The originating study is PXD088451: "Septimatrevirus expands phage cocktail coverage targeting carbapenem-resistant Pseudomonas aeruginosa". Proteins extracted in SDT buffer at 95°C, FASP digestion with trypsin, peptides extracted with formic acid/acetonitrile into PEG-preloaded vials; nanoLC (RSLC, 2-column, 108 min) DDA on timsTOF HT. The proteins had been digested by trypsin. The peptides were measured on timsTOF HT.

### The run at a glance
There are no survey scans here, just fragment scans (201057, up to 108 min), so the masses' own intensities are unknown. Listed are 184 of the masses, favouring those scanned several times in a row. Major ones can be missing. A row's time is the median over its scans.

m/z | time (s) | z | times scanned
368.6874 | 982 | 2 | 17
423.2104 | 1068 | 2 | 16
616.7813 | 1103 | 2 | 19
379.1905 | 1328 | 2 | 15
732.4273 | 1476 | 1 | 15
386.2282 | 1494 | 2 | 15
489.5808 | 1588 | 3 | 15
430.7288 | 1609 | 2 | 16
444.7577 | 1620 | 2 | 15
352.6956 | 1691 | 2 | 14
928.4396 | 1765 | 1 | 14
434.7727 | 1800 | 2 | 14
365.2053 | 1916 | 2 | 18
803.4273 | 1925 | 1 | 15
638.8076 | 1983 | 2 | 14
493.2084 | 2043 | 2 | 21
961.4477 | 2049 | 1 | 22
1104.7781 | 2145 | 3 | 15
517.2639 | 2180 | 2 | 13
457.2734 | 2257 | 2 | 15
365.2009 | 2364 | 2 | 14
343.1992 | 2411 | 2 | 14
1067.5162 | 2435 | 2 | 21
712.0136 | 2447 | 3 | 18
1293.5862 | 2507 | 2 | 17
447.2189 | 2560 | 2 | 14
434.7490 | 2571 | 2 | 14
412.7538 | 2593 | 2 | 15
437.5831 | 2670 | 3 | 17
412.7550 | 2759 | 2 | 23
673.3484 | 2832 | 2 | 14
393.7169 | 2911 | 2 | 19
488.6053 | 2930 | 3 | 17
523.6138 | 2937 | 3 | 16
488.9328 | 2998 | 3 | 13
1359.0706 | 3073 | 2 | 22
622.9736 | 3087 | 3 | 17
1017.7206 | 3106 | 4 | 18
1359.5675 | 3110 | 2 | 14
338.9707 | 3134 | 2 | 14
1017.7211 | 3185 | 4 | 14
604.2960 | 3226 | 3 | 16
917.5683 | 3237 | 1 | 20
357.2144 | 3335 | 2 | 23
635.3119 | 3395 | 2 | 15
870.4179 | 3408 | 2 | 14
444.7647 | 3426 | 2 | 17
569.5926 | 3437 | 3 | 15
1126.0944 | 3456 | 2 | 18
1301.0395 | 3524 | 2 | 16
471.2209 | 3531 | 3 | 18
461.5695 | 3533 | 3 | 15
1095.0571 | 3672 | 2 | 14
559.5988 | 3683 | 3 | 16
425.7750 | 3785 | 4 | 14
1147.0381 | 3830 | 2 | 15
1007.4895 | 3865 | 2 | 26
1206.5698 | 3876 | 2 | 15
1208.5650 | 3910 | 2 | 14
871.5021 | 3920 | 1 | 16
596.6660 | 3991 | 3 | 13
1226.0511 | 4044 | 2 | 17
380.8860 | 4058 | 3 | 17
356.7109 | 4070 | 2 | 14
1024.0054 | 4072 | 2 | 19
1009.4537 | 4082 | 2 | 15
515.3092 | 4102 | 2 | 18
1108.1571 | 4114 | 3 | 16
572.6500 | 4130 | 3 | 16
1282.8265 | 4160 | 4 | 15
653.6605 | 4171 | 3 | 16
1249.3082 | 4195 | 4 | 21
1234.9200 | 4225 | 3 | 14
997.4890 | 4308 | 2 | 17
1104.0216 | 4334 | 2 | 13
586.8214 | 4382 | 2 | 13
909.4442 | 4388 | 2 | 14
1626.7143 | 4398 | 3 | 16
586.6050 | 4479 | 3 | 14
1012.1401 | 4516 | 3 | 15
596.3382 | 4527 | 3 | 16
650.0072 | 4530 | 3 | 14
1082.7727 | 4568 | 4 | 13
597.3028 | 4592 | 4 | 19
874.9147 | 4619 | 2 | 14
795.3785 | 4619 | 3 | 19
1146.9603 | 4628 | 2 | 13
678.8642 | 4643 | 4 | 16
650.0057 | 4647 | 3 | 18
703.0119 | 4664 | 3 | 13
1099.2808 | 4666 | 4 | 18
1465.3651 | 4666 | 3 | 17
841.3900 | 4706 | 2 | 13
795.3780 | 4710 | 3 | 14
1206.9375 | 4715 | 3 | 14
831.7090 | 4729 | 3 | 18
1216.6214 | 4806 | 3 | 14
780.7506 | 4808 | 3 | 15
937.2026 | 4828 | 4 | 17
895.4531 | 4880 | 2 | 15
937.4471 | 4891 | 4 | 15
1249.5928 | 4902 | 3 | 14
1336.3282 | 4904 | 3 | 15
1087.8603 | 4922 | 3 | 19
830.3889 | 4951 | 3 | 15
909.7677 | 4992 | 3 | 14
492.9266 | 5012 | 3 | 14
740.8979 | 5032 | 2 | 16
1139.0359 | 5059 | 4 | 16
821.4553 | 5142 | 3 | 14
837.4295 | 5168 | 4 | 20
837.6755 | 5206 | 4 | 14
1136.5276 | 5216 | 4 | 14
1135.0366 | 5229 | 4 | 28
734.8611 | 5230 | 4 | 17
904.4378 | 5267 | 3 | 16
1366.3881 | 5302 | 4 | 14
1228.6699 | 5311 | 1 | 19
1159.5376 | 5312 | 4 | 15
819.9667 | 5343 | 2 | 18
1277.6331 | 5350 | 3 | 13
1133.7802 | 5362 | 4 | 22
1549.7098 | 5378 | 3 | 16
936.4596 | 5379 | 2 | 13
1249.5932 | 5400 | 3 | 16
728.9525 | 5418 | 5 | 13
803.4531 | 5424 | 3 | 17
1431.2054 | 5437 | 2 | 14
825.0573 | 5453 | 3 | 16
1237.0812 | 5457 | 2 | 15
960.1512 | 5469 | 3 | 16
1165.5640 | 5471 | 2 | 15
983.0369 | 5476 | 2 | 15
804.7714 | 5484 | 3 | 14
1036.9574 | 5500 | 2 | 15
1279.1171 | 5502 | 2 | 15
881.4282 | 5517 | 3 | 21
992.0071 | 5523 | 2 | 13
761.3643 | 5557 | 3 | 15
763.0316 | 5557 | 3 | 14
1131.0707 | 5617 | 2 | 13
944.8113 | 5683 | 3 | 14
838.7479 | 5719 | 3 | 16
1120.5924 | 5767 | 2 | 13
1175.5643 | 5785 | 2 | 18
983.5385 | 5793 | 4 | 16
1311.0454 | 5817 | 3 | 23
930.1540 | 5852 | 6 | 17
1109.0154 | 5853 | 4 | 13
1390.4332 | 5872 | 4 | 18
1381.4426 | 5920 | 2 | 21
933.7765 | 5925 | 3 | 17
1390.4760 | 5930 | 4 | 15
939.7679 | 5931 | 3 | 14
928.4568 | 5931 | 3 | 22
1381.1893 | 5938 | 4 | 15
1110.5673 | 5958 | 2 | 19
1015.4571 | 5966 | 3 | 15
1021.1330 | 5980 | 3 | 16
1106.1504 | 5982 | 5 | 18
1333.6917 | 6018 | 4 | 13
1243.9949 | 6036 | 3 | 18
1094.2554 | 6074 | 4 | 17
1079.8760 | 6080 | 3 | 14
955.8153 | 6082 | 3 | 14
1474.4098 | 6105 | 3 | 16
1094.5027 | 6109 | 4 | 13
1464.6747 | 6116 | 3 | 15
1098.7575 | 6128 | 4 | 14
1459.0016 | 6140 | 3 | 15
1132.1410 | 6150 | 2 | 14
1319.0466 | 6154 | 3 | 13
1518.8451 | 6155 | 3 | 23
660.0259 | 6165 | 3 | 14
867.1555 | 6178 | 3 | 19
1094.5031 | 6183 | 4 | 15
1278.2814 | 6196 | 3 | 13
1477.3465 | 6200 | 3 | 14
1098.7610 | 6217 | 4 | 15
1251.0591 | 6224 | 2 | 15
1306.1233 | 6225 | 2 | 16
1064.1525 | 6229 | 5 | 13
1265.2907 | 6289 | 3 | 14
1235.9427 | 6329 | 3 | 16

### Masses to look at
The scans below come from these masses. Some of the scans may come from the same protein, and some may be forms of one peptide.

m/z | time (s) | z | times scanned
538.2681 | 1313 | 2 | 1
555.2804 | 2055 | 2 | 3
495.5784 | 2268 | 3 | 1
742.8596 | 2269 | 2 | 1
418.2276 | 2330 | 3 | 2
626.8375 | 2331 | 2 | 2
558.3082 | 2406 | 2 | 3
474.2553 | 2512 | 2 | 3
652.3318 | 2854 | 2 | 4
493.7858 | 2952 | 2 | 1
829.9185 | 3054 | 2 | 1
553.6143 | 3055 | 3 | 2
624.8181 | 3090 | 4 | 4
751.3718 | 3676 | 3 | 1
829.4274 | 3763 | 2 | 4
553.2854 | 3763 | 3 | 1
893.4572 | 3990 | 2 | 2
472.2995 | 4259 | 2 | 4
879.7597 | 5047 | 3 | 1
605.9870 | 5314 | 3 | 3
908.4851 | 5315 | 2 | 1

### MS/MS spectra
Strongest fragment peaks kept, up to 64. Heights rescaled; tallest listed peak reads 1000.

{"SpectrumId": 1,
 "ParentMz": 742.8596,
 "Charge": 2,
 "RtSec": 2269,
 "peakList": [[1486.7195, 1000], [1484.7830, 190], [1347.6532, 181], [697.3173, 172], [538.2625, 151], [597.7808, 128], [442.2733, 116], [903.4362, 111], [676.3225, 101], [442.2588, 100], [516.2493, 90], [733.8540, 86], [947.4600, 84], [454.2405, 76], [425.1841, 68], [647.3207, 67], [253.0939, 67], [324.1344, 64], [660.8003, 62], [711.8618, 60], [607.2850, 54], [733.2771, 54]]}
Assignments:
697.3173: y6
947.4600: y8
1347.6532: y12
253.0939: b2
324.1344: b3
425.1841: b4
538.2625: b5
903.4362: b8
516.2493: b9²⁺
597.7808: b10²⁺
660.8003: b12-H2O²⁺
733.8540: precursor-H2O²⁺
Rank 1: HDATLHIDQYSGK [99%]

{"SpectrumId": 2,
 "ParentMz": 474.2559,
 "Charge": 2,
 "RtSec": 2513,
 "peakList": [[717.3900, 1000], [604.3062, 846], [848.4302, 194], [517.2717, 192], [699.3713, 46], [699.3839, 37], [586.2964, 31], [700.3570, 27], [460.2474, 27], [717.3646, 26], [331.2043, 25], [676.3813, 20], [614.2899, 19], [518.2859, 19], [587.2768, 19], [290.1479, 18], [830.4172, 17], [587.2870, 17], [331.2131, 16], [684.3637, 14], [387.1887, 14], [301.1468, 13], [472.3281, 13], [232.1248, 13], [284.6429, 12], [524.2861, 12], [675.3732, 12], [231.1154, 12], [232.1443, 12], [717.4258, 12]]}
Assignments:
232.1443: y2
331.2131: y3
460.2474: y4
517.2717: y5
604.3062: y6
717.3900: y7
848.4302: y8
231.1154: b2
586.2964: y6-H2O
587.2768: y6-NH3
699.3839: y7-H2O
700.3570: y7-NH3
830.4172: y8-H2O
387.1887: LSGE internal
Rank 1: VMLSGEVGR [99%]

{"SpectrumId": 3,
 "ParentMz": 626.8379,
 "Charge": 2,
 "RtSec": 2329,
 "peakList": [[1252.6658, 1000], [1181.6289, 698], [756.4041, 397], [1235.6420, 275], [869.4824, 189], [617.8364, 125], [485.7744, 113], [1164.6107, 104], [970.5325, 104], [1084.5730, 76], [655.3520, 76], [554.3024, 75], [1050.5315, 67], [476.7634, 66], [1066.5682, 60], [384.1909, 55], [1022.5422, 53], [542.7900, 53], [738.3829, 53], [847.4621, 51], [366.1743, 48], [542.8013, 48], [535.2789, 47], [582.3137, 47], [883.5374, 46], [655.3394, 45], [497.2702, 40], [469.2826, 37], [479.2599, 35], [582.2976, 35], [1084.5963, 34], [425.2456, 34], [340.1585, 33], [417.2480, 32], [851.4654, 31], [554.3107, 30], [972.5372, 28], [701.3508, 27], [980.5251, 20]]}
Assignments:
417.2480: y3
554.3024: y4
655.3520: y5
756.4041: y6
869.4824: y7
970.5325: y8
485.7744: y8²⁺
1084.5730: y9
542.7900: y9²⁺
1181.6289: y10
384.1909: b4
497.2702: b5
738.3829: y6-H2O
851.4654: y7-H2O
476.7634: y8-H2O²⁺
1066.5682: y9-H2O
1164.6107: y10-NH3
582.3137: y10-H2O²⁺
366.1743: b4-H2O
479.2599: b5-H2O
617.8364: precursor-H2O²⁺
1252.6658: precursor
Rank 1: APNTLTTHLER [99%]

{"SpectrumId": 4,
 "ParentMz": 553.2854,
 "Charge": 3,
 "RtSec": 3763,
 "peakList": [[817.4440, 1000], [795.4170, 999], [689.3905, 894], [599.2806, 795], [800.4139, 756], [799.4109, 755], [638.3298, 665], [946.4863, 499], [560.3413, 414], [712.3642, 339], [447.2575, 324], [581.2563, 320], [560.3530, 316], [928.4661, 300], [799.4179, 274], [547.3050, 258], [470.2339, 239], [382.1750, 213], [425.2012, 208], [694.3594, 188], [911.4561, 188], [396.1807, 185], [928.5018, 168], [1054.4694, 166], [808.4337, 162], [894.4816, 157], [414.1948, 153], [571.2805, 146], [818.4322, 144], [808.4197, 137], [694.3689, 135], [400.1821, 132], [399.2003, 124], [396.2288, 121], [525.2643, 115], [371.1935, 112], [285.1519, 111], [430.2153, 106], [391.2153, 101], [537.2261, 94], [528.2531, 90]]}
Assignments:
447.2575: y4
560.3413: y5
689.3905: y6
817.4440: y7
946.4863: y8
694.3594: y12²⁺
399.2003: b4
470.2339: b5
599.2806: b6
712.3642: b7
800.4139: y7-NH3
382.1750: b4-NH3
371.1935: IEQ internal
400.1821: AQAE internal
Rank 1: AQAQAEIEQELNSVK [99%]

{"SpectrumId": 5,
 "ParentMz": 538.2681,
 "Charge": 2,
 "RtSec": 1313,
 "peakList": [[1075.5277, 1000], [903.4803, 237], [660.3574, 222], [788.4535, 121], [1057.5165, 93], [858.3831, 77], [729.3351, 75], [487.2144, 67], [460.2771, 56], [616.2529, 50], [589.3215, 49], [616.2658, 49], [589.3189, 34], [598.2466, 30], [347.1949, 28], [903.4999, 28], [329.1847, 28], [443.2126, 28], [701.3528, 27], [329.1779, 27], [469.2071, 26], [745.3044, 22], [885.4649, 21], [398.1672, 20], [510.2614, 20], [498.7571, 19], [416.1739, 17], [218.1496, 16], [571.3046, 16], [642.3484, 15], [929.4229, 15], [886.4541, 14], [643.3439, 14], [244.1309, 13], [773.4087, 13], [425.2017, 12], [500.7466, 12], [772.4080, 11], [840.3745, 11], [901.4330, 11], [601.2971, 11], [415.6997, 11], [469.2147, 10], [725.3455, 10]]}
Assignments:
218.1496: y2
347.1949: y3
460.2771: y4
589.3189: y5
660.3574: y6
788.4535: y7
903.4803: y8
416.1739: b4
487.2144: b5
616.2529: b6
729.3351: b7
858.3831: b8
929.4229: b9
329.1847: y3-H2O
571.3046: y5-H2O
642.3484: y6-H2O
885.4649: y8-H2O
886.4541: y8-NH3
500.7466: y9-H2O²⁺
398.1672: b4-H2O
469.2071: b5-H2O
598.2466: b6-H2O
840.3745: b8-H2O
1075.5277: precursor
244.1309: DK internal
443.2126: AEIE internal
Rank 1: GDDKAEIEAK [99%]

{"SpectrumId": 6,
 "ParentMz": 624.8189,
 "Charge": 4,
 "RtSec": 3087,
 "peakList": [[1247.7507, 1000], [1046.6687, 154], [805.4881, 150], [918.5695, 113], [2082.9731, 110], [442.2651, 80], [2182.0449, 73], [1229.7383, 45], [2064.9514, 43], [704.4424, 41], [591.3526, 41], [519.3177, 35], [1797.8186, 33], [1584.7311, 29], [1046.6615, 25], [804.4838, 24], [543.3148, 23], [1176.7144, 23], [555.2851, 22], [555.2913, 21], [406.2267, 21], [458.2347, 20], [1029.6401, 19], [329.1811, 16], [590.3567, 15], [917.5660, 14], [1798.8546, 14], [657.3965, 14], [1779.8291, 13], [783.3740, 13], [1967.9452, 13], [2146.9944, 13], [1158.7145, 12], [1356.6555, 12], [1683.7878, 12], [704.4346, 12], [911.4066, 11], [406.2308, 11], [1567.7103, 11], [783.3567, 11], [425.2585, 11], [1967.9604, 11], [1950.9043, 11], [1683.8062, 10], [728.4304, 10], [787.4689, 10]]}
Assignments: none
Rank 1: no reliable match
Some peaks fit a peptide that may have been co-isolated: AEKITLALATSK/2 at m/z 623.38, with b3 329.1811, y4 406.2308, b4 442.2651, y5 519.3177, b5 543.3148, y8 804.4838, y9 917.5660

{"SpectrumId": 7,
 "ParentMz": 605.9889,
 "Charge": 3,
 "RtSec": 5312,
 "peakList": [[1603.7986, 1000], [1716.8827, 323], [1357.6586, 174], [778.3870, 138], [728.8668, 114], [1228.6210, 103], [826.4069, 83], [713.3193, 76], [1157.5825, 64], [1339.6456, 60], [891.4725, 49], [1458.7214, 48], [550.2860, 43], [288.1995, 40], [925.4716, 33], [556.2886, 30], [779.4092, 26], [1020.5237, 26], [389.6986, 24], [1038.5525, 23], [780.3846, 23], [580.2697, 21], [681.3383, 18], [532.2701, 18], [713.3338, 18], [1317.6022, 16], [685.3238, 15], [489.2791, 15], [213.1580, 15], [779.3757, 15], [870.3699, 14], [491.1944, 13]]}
Assignments:
288.1995: y2
681.3383: y5
778.3870: y6
389.6986: y6²⁺
891.4725: y7
1020.5237: y8
1157.5825: y9
1228.6210: y10
1357.6586: y11
728.8668: y12²⁺
1603.7986: y13
1716.8827: y14
213.1580: b2
925.4716: b8
1038.5525: b9
1339.6456: y11-H2O
491.1944: PMFD internal
Rank 1: VLFVEAHELPMFDLR [99%]

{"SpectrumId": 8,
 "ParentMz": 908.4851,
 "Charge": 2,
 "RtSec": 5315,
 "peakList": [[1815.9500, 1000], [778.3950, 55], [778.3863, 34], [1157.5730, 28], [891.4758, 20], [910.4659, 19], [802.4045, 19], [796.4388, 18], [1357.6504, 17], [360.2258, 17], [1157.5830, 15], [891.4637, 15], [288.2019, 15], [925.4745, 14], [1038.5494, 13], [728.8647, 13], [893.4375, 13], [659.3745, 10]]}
The same neutral mass as scan 7, in a different charge state and at about the same time. Shared peaks include that scan's b8, b9, y2, y6, y7, y9, y11 and y12²⁺.
Assignments:
288.2019: y2
778.3950: y6
891.4758: y7
1157.5730: y9
1357.6504: y11
728.8647: y12²⁺
802.4045: y13²⁺
360.2258: b3
659.3745: b6
796.4388: b7
925.4745: b8
1038.5494: b9
1815.9500: precursor
Rank 1: VLFVEAHELPMFDLR [99%]

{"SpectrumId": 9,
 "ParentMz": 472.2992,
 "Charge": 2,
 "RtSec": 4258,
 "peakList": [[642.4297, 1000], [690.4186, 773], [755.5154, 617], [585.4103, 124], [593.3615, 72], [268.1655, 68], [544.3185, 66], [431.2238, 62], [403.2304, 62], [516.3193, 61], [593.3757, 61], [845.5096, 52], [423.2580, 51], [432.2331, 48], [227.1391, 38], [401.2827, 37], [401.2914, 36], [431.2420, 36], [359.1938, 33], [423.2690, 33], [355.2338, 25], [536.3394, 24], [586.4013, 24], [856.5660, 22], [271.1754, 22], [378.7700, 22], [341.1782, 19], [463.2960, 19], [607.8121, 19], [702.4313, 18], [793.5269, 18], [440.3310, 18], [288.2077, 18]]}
Assignments:
288.2077: y2
401.2914: y3
585.4103: y5
642.4297: y6
755.5154: y7
856.5660: y8
359.1938: b4
271.1754: y2-NH3
341.1782: b4-H2O
463.2960: precursor-H2O²⁺
355.2338: LGLA internal
Rank 1: STLGLAILR [99%]

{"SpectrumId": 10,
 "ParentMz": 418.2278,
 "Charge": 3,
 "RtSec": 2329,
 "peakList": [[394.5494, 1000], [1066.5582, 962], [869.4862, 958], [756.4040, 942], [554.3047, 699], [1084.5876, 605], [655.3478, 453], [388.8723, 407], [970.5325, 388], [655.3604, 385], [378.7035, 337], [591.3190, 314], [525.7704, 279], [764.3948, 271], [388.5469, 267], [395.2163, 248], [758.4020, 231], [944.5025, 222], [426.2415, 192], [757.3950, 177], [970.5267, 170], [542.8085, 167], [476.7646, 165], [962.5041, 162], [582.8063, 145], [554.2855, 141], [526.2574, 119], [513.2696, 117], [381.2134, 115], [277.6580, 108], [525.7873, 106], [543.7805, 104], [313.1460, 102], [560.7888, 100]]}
Same neutral mass as scan 3, in a different charge state and at about the same time. Recurring here: scan 3's y4, y5, y6, y7, y8 and y9.
Assignments:
554.3047: y4
277.6580: y4²⁺
655.3478: y5
756.4040: y6
378.7035: y6²⁺
869.4862: y7
970.5325: y8
1084.5876: y9
591.3190: y10²⁺
394.5494: y10³⁺
426.2415: y7-H2O²⁺
476.7646: y8-H2O²⁺
1066.5582: y9-H2O
582.8063: y10-NH3²⁺
Rank 1: APNTLTTHLER [99%]

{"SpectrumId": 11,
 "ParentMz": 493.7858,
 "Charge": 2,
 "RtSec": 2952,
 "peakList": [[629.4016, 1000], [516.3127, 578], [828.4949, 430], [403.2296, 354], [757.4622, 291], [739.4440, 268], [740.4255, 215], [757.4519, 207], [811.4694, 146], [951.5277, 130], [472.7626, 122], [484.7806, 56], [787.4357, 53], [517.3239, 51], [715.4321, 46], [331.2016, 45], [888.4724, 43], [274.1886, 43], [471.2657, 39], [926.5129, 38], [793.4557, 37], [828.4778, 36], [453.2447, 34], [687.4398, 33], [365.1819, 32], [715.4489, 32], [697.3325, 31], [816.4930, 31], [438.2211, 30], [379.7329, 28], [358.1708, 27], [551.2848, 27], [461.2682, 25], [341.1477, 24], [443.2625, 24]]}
Assignments:
274.1886: y2
403.2296: y3
516.3127: y4
629.4016: y5
757.4519: y6
828.4949: y7
358.1708: b4
739.4440: y6-H2O
740.4255: y6-NH3
811.4694: y7-NH3
341.1477: b4-NH3
453.2447: b5-H2O
484.7806: precursor-H2O²⁺
Rank 1: GTAQLIEVR [99%]

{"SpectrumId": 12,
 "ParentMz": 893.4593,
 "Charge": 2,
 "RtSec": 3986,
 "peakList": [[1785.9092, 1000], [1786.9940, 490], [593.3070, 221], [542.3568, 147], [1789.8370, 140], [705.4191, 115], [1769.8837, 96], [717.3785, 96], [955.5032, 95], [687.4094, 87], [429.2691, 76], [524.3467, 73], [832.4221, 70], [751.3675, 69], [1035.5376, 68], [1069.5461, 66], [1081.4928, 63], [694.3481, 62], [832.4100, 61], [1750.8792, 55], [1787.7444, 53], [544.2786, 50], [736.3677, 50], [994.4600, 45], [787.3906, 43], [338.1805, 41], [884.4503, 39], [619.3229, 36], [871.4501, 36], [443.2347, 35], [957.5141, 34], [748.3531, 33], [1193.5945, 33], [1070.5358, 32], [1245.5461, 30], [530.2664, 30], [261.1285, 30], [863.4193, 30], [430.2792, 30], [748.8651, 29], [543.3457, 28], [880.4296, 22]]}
Assignments:
338.1805: y2
593.3070: y5
694.3481: y6
751.3675: y7
880.4296: y8
994.4600: y9
1081.4928: y10
429.2691: b4
542.3568: b5
705.4191: b6
1035.5376: b9
1193.5945: b11
524.3467: b5-H2O
687.4094: b6-H2O
884.4503: precursor-H2O²⁺
1785.9092: precursor
Rank 1: TLTLLYSNEGTPASYR [99%]

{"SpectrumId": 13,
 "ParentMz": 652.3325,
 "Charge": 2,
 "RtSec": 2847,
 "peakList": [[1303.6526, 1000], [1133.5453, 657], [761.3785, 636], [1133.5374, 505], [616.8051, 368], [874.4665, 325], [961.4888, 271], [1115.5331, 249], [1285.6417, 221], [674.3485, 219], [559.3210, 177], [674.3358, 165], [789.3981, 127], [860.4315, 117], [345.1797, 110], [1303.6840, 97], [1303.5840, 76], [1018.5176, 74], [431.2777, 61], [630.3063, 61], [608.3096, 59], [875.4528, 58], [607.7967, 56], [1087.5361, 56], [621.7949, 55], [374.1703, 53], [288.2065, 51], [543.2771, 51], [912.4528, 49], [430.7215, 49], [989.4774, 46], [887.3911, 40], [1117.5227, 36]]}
Assignments:
288.2065: y2
559.3210: y5
674.3485: y6
761.3785: y7
874.4665: y8
961.4888: y9
1018.5176: y10
1133.5453: y11
616.8051: y12²⁺
543.2771: b6
630.3063: b7
1115.5331: y11-H2O
1303.6526: precursor
345.1797: GSLS internal
Rank 1: AVDGSLSDEAALR [99%]

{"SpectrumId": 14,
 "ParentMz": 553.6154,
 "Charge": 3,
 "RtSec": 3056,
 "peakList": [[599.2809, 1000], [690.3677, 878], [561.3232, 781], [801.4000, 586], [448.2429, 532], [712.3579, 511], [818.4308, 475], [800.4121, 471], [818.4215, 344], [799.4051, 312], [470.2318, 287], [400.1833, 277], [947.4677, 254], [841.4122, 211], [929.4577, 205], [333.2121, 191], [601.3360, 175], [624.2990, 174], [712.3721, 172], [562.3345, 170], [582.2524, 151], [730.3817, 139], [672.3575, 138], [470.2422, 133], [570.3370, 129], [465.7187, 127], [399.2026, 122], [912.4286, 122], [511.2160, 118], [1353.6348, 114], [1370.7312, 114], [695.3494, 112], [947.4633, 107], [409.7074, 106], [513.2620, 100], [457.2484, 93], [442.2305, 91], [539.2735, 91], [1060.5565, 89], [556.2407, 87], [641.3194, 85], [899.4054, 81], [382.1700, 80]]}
Against scan 4, the neutral mass is about 0.99 Da heavier. Recurring here: scan 4's b4, b5, b6 and b7. Shifted by that mass: scan 4's y4 to 448.2429, y5 to 561.3232, y6 to 690.3677, y7 to 818.4215, y8 to 947.4677.
Assignments:
333.2121: y3
448.2429: y4
561.3232: y5
690.3677: y6
818.4215: y7
947.4677: y8
1060.5565: y9
730.3817: y13²⁺
399.2026: b4
470.2318: b5
599.2809: b6
712.3579: b7
841.4122: b8
672.3575: y6-H2O
800.4121: y7-H2O
801.4000: y7-NH3
929.4577: y8-H2O
465.7187: y8-NH3²⁺
382.1700: b4-NH3
582.2524: b6-NH3
695.3494: b7-NH3
400.1833: AQAE internal
442.2305: QAEI internal
Rank 1: AQAQAEIEQELN[+0.9840]SVK [99%]

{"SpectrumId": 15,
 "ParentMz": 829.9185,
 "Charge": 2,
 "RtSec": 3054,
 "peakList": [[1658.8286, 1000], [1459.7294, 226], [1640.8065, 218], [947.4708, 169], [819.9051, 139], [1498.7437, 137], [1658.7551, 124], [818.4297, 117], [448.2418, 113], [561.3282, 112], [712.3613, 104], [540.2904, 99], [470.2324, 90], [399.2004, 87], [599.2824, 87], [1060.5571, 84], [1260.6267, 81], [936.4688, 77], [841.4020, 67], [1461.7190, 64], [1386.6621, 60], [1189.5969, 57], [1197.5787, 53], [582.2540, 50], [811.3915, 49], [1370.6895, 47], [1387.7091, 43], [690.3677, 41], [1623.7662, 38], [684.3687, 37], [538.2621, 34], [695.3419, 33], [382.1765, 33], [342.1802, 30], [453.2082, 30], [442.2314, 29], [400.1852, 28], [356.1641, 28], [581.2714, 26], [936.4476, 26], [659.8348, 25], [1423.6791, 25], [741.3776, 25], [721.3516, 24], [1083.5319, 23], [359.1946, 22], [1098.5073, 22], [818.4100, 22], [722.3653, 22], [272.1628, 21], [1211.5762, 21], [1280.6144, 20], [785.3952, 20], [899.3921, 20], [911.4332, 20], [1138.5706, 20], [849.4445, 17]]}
The same neutral mass as scan 14, in a different charge state and at about the same time. Recurring here: that scan's b7, b8, y4, y5, y6, y7, y8 and y9.
Assignments:
448.2418: y4
561.3282: y5
690.3677: y6
818.4297: y7
947.4708: y8
1060.5571: y9
1189.5969: y10
1260.6267: y11
1459.7294: y13
399.2004: b4
470.2324: b5
599.2824: b6
712.3613: b7
841.4020: b8
1098.5073: b10
1211.5762: b11
1370.6895: y12-H2O
721.3516: y13-H2O²⁺
785.3952: y14-H2O²⁺
382.1765: b4-NH3
453.2082: b5-NH3
581.2714: b6-H2O
582.2540: b6-NH3
695.3419: b7-NH3
684.3687: a7
1658.8286: precursor
400.1852: AQAE internal
442.2314: QAEI internal
Rank 1: AQAQAEIEQELN[+0.9840]SVK [95%]

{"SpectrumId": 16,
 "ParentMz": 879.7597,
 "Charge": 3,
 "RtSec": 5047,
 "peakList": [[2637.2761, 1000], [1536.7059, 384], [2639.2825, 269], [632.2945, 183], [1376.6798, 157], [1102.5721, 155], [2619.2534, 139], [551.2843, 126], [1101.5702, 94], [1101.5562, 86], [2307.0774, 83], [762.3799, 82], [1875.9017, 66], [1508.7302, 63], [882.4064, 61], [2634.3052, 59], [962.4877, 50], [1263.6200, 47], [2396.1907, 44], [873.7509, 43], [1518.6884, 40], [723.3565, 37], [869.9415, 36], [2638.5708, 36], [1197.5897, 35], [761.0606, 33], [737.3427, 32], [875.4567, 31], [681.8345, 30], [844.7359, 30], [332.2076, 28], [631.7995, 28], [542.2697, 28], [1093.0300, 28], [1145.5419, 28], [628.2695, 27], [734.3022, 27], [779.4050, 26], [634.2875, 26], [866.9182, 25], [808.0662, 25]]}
Assignments:
762.3799: y7
875.4567: y8
1101.5562: y10
551.2843: y10²⁺
1197.5897: y20²⁺
634.2875: b5
632.2945: b10²⁺
1376.6798: b11
1536.7059: b12
1875.9017: b15
2307.0774: b19
542.2697: y10-H2O²⁺
1518.6884: b12-H2O
1145.5419: b19-NH3²⁺
873.7509: precursor-H2O³⁺
Rank 1: QDAYRPWFAQLC[+57.0215]PEIGC[+57.0215]TLPSK [90%]

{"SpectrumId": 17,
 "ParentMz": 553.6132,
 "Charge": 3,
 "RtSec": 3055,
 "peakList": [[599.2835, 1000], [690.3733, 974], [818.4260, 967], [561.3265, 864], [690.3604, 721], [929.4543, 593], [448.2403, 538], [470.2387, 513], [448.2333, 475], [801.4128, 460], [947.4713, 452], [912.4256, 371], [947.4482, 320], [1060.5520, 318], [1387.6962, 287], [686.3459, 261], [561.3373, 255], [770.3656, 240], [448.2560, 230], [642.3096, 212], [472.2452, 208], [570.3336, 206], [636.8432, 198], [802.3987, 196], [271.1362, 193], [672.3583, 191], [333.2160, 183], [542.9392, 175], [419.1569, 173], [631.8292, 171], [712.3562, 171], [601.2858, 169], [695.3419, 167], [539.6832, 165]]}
Same neutral mass as scan 15, in a different charge state and at about the same time. Recurring here: that scan's b6, b7, y4, y5, y6, y7, y8 and y9.
Assignments:
333.2160: y3
448.2403: y4
561.3265: y5
690.3604: y6
818.4260: y7
947.4713: y8
1060.5520: y9
271.1362: b3
470.2387: b5
599.2835: b6
712.3562: b7
672.3583: y6-H2O
801.4128: y7-NH3
929.4543: y8-H2O
686.3459: y12-NH3²⁺
695.3419: b7-NH3
Rank 1: AQAQAEIEQELN[+0.9840]SVK [98%]

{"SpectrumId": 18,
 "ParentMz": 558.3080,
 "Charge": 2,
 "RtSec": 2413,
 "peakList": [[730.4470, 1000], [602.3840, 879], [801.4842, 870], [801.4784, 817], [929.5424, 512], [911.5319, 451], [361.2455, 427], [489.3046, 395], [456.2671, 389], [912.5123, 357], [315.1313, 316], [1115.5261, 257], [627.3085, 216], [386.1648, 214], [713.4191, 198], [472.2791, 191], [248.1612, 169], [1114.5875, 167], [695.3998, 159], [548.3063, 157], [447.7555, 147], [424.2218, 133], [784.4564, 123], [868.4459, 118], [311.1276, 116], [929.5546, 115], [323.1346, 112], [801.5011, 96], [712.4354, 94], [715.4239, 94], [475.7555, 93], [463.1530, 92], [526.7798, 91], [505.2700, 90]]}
Assignments:
248.1612: y2
361.2455: y3
489.3046: y4
602.3840: y5
730.4470: y6
801.4842: y7
929.5424: y8
315.1313: b3
386.1648: b4
627.3085: b6
868.4459: b8
472.2791: y4-NH3
712.4354: y6-H2O
713.4191: y6-NH3
784.4564: y7-NH3
911.5319: y8-H2O
912.5123: y8-NH3
456.2671: y8-H2O²⁺
Rank 1: ADQAQLQLTK [99%]

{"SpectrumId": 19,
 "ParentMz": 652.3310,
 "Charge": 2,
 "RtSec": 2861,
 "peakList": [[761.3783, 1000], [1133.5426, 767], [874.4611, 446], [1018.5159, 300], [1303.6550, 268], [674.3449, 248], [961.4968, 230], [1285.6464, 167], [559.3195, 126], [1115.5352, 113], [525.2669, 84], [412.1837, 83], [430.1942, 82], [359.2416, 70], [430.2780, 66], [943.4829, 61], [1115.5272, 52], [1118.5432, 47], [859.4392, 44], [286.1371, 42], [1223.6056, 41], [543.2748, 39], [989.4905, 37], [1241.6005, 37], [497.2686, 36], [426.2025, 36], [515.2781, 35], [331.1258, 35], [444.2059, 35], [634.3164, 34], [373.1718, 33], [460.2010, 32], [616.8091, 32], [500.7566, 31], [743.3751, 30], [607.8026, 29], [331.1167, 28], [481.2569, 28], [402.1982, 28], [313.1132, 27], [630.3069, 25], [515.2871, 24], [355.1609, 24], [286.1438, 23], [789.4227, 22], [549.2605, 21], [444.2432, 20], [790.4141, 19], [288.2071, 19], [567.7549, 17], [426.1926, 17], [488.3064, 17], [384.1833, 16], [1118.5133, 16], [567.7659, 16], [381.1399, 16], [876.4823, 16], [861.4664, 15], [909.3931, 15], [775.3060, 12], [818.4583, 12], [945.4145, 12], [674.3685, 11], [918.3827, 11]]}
Same precursor as scan 13 and at about the same time. Recurring here: that scan's y5, y6, y7, y8, y9, y10, y11 and y12²⁺.
Assignments:
288.2071: y2
359.2416: y3
430.2780: y4
559.3195: y5
674.3449: y6
761.3783: y7
874.4611: y8
961.4968: y9
481.2569: y9²⁺
1018.5159: y10
1133.5426: y11
616.8091: y12²⁺
286.1371: b3
430.1942: b5
543.2748: b6
630.3069: b7
945.4145: b10
743.3751: y7-H2O
943.4829: y9-H2O
500.7566: y10-H2O²⁺
1115.5352: y11-H2O
607.8026: y12-H2O²⁺
412.1837: b5-H2O
525.2669: b6-H2O
402.1982: a5
515.2781: a6
1303.6550: precursor
373.1718: DGSL internal
Rank 1: AVDGSLSDEAALR [99%]

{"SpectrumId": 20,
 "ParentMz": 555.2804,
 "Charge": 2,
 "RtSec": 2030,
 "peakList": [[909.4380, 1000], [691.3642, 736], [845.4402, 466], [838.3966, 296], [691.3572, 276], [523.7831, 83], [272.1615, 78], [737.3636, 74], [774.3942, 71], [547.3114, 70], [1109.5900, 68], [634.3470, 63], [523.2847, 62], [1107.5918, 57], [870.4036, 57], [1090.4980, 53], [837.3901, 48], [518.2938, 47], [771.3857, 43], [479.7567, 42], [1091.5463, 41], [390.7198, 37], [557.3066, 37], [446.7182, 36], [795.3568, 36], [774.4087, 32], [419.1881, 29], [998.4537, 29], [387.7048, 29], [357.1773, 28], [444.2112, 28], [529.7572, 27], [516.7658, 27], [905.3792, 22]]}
Assignments:
547.3114: y5
634.3470: y6
691.3642: y7
838.3966: y8
909.4380: y9
272.1615: b3
845.4402: y9-CH4SO
523.2847: precursor-CH4SO²⁺
Rank 1: SIAM[+15.9949]GSTEGLK [99%]

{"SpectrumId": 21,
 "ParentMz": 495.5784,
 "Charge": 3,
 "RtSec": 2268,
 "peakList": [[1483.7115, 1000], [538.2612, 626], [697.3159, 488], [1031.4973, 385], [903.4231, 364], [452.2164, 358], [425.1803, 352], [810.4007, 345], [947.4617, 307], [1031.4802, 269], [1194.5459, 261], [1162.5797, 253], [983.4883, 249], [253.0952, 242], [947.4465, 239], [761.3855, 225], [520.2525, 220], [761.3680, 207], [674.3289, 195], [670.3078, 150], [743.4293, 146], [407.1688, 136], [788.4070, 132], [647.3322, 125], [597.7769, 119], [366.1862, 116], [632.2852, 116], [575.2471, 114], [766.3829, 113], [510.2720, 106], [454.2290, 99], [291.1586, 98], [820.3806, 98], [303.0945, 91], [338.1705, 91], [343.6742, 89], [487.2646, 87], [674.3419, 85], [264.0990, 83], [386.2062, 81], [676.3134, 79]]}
Same neutral mass as scan 1, in a different charge state and at about the same time. Recurring here: scan 1's b2, b4, b5, b8, b10²⁺, y6 and y8.
Assignments:
454.2290: y4
697.3159: y6
810.4007: y7
947.4617: y8
674.3289: y12²⁺
253.0952: b2
425.1803: b4
538.2612: b5
338.1705: b6²⁺
788.4070: b7
903.4231: b8
452.2164: b8²⁺
1031.4973: b9
1194.5459: b10
597.7769: b10²⁺
407.1688: b4-H2O
520.2525: b5-H2O
632.2852: b11-H2O²⁺
Rank 1: HDATLHIDQYSGK [99%]

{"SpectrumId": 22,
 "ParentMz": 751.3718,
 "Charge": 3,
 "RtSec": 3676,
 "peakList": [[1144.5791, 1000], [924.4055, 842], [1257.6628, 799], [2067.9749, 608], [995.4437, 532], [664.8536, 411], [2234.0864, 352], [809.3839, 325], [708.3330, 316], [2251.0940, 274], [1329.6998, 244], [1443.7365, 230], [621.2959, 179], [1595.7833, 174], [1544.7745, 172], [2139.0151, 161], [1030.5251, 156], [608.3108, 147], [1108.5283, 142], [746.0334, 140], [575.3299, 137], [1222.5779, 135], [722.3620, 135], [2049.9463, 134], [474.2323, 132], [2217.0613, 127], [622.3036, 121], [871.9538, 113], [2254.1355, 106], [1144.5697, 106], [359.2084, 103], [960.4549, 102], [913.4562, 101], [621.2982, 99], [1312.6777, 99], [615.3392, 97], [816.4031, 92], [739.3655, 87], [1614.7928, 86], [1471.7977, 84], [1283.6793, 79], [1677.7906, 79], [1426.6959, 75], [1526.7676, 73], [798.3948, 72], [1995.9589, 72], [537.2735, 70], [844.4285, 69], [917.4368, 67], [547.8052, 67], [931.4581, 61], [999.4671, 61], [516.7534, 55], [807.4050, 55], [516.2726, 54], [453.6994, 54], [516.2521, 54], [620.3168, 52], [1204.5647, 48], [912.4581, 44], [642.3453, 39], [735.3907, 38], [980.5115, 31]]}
Assignments:
359.2084: y3
474.2323: y4
621.2982: y5
708.3330: y6
809.3839: y7
924.4055: y8
995.4437: y9
1108.5283: y10
1222.5779: y11
1677.7906: y16
917.4368: y17²⁺
2067.9749: y19
2139.0151: y20
575.3299: b5
844.4285: b8
931.4581: b9
1030.5251: b10
1144.5791: b11
1257.6628: b12
664.8536: b13²⁺
1443.7365: b14
722.3620: b14²⁺
1544.7745: b15
816.4031: b16²⁺
453.6994: y8-H2O²⁺
1204.5647: y11-H2O
2049.9463: y19-H2O
913.4562: b9-H2O
1426.6959: b14-NH3
1526.7676: b15-H2O
1614.7928: b16-NH3
807.4050: b16-H2O²⁺
Rank 1: IAAYRPGDSVNLADTSFDSPR [99%]

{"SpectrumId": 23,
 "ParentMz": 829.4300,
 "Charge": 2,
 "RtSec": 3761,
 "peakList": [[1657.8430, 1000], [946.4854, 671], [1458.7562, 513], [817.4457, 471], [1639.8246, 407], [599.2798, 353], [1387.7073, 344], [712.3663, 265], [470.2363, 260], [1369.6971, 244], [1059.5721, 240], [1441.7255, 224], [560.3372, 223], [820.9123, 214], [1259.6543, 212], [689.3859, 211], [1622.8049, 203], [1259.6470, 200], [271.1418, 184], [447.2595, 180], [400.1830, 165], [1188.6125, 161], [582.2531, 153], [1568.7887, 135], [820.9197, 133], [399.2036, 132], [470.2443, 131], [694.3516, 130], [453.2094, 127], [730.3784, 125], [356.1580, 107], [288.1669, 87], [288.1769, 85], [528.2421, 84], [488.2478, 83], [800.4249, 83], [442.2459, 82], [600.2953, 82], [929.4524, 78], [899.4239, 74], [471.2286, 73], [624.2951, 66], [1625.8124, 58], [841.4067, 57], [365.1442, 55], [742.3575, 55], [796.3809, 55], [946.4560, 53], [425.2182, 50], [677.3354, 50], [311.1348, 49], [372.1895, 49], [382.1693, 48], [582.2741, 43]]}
The same neutral mass as scan 4, in a different charge state and at about the same time. Shared peaks include that scan's b6, b7, y4, y5, y6, y7, y8 and y12²⁺.
Assignments:
447.2595: y4
560.3372: y5
689.3859: y6
817.4457: y7
946.4854: y8
1059.5721: y9
1188.6125: y10
1259.6470: y11
1387.7073: y12
694.3516: y12²⁺
1458.7562: y13
271.1418: b3
399.2036: b4
470.2363: b5
599.2798: b6
712.3663: b7
841.4067: b8
800.4249: y7-NH3
929.4524: y8-NH3
1369.6971: y12-H2O
1441.7255: y13-NH3
1568.7887: y14-H2O
382.1693: b4-NH3
453.2094: b5-NH3
582.2531: b6-NH3
820.9123: precursor-NH3²⁺
1657.8430: precursor
400.1830: AQAE internal
Rank 1: AQAQAEIEQELNSVK [99%]

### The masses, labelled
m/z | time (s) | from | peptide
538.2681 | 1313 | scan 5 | GDDKAEIEAK
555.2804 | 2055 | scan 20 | SIAM[+15.9949]GSTEGLK
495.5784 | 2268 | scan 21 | HDATLHIDQYSGK
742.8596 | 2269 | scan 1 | HDATLHIDQYSGK
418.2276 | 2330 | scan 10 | APNTLTTHLER
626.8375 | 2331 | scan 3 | APNTLTTHLER
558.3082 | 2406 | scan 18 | ADQAQLQLTK
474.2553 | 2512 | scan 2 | VMLSGEVGR
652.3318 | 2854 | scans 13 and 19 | AVDGSLSDEAALR
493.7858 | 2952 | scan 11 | GTAQLIEVR
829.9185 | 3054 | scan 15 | AQAQAEIEQELN[+0.9840]SVK
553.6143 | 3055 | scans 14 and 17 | AQAQAEIEQELN[+0.9840]SVK
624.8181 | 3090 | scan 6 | unlabelled
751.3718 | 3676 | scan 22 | IAAYRPGDSVNLADTSFDSPR
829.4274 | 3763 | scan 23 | AQAQAEIEQELNSVK
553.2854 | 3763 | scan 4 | AQAQAEIEQELNSVK
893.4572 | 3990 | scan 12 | TLTLLYSNEGTPASYR
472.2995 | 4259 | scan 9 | STLGLAILR
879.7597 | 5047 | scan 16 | QDAYRPWFAQLC[+57.0215]PEIGC[+57.0215]TLPSK
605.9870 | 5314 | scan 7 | VLFVEAHELPMFDLR
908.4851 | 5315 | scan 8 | VLFVEAHELPMFDLR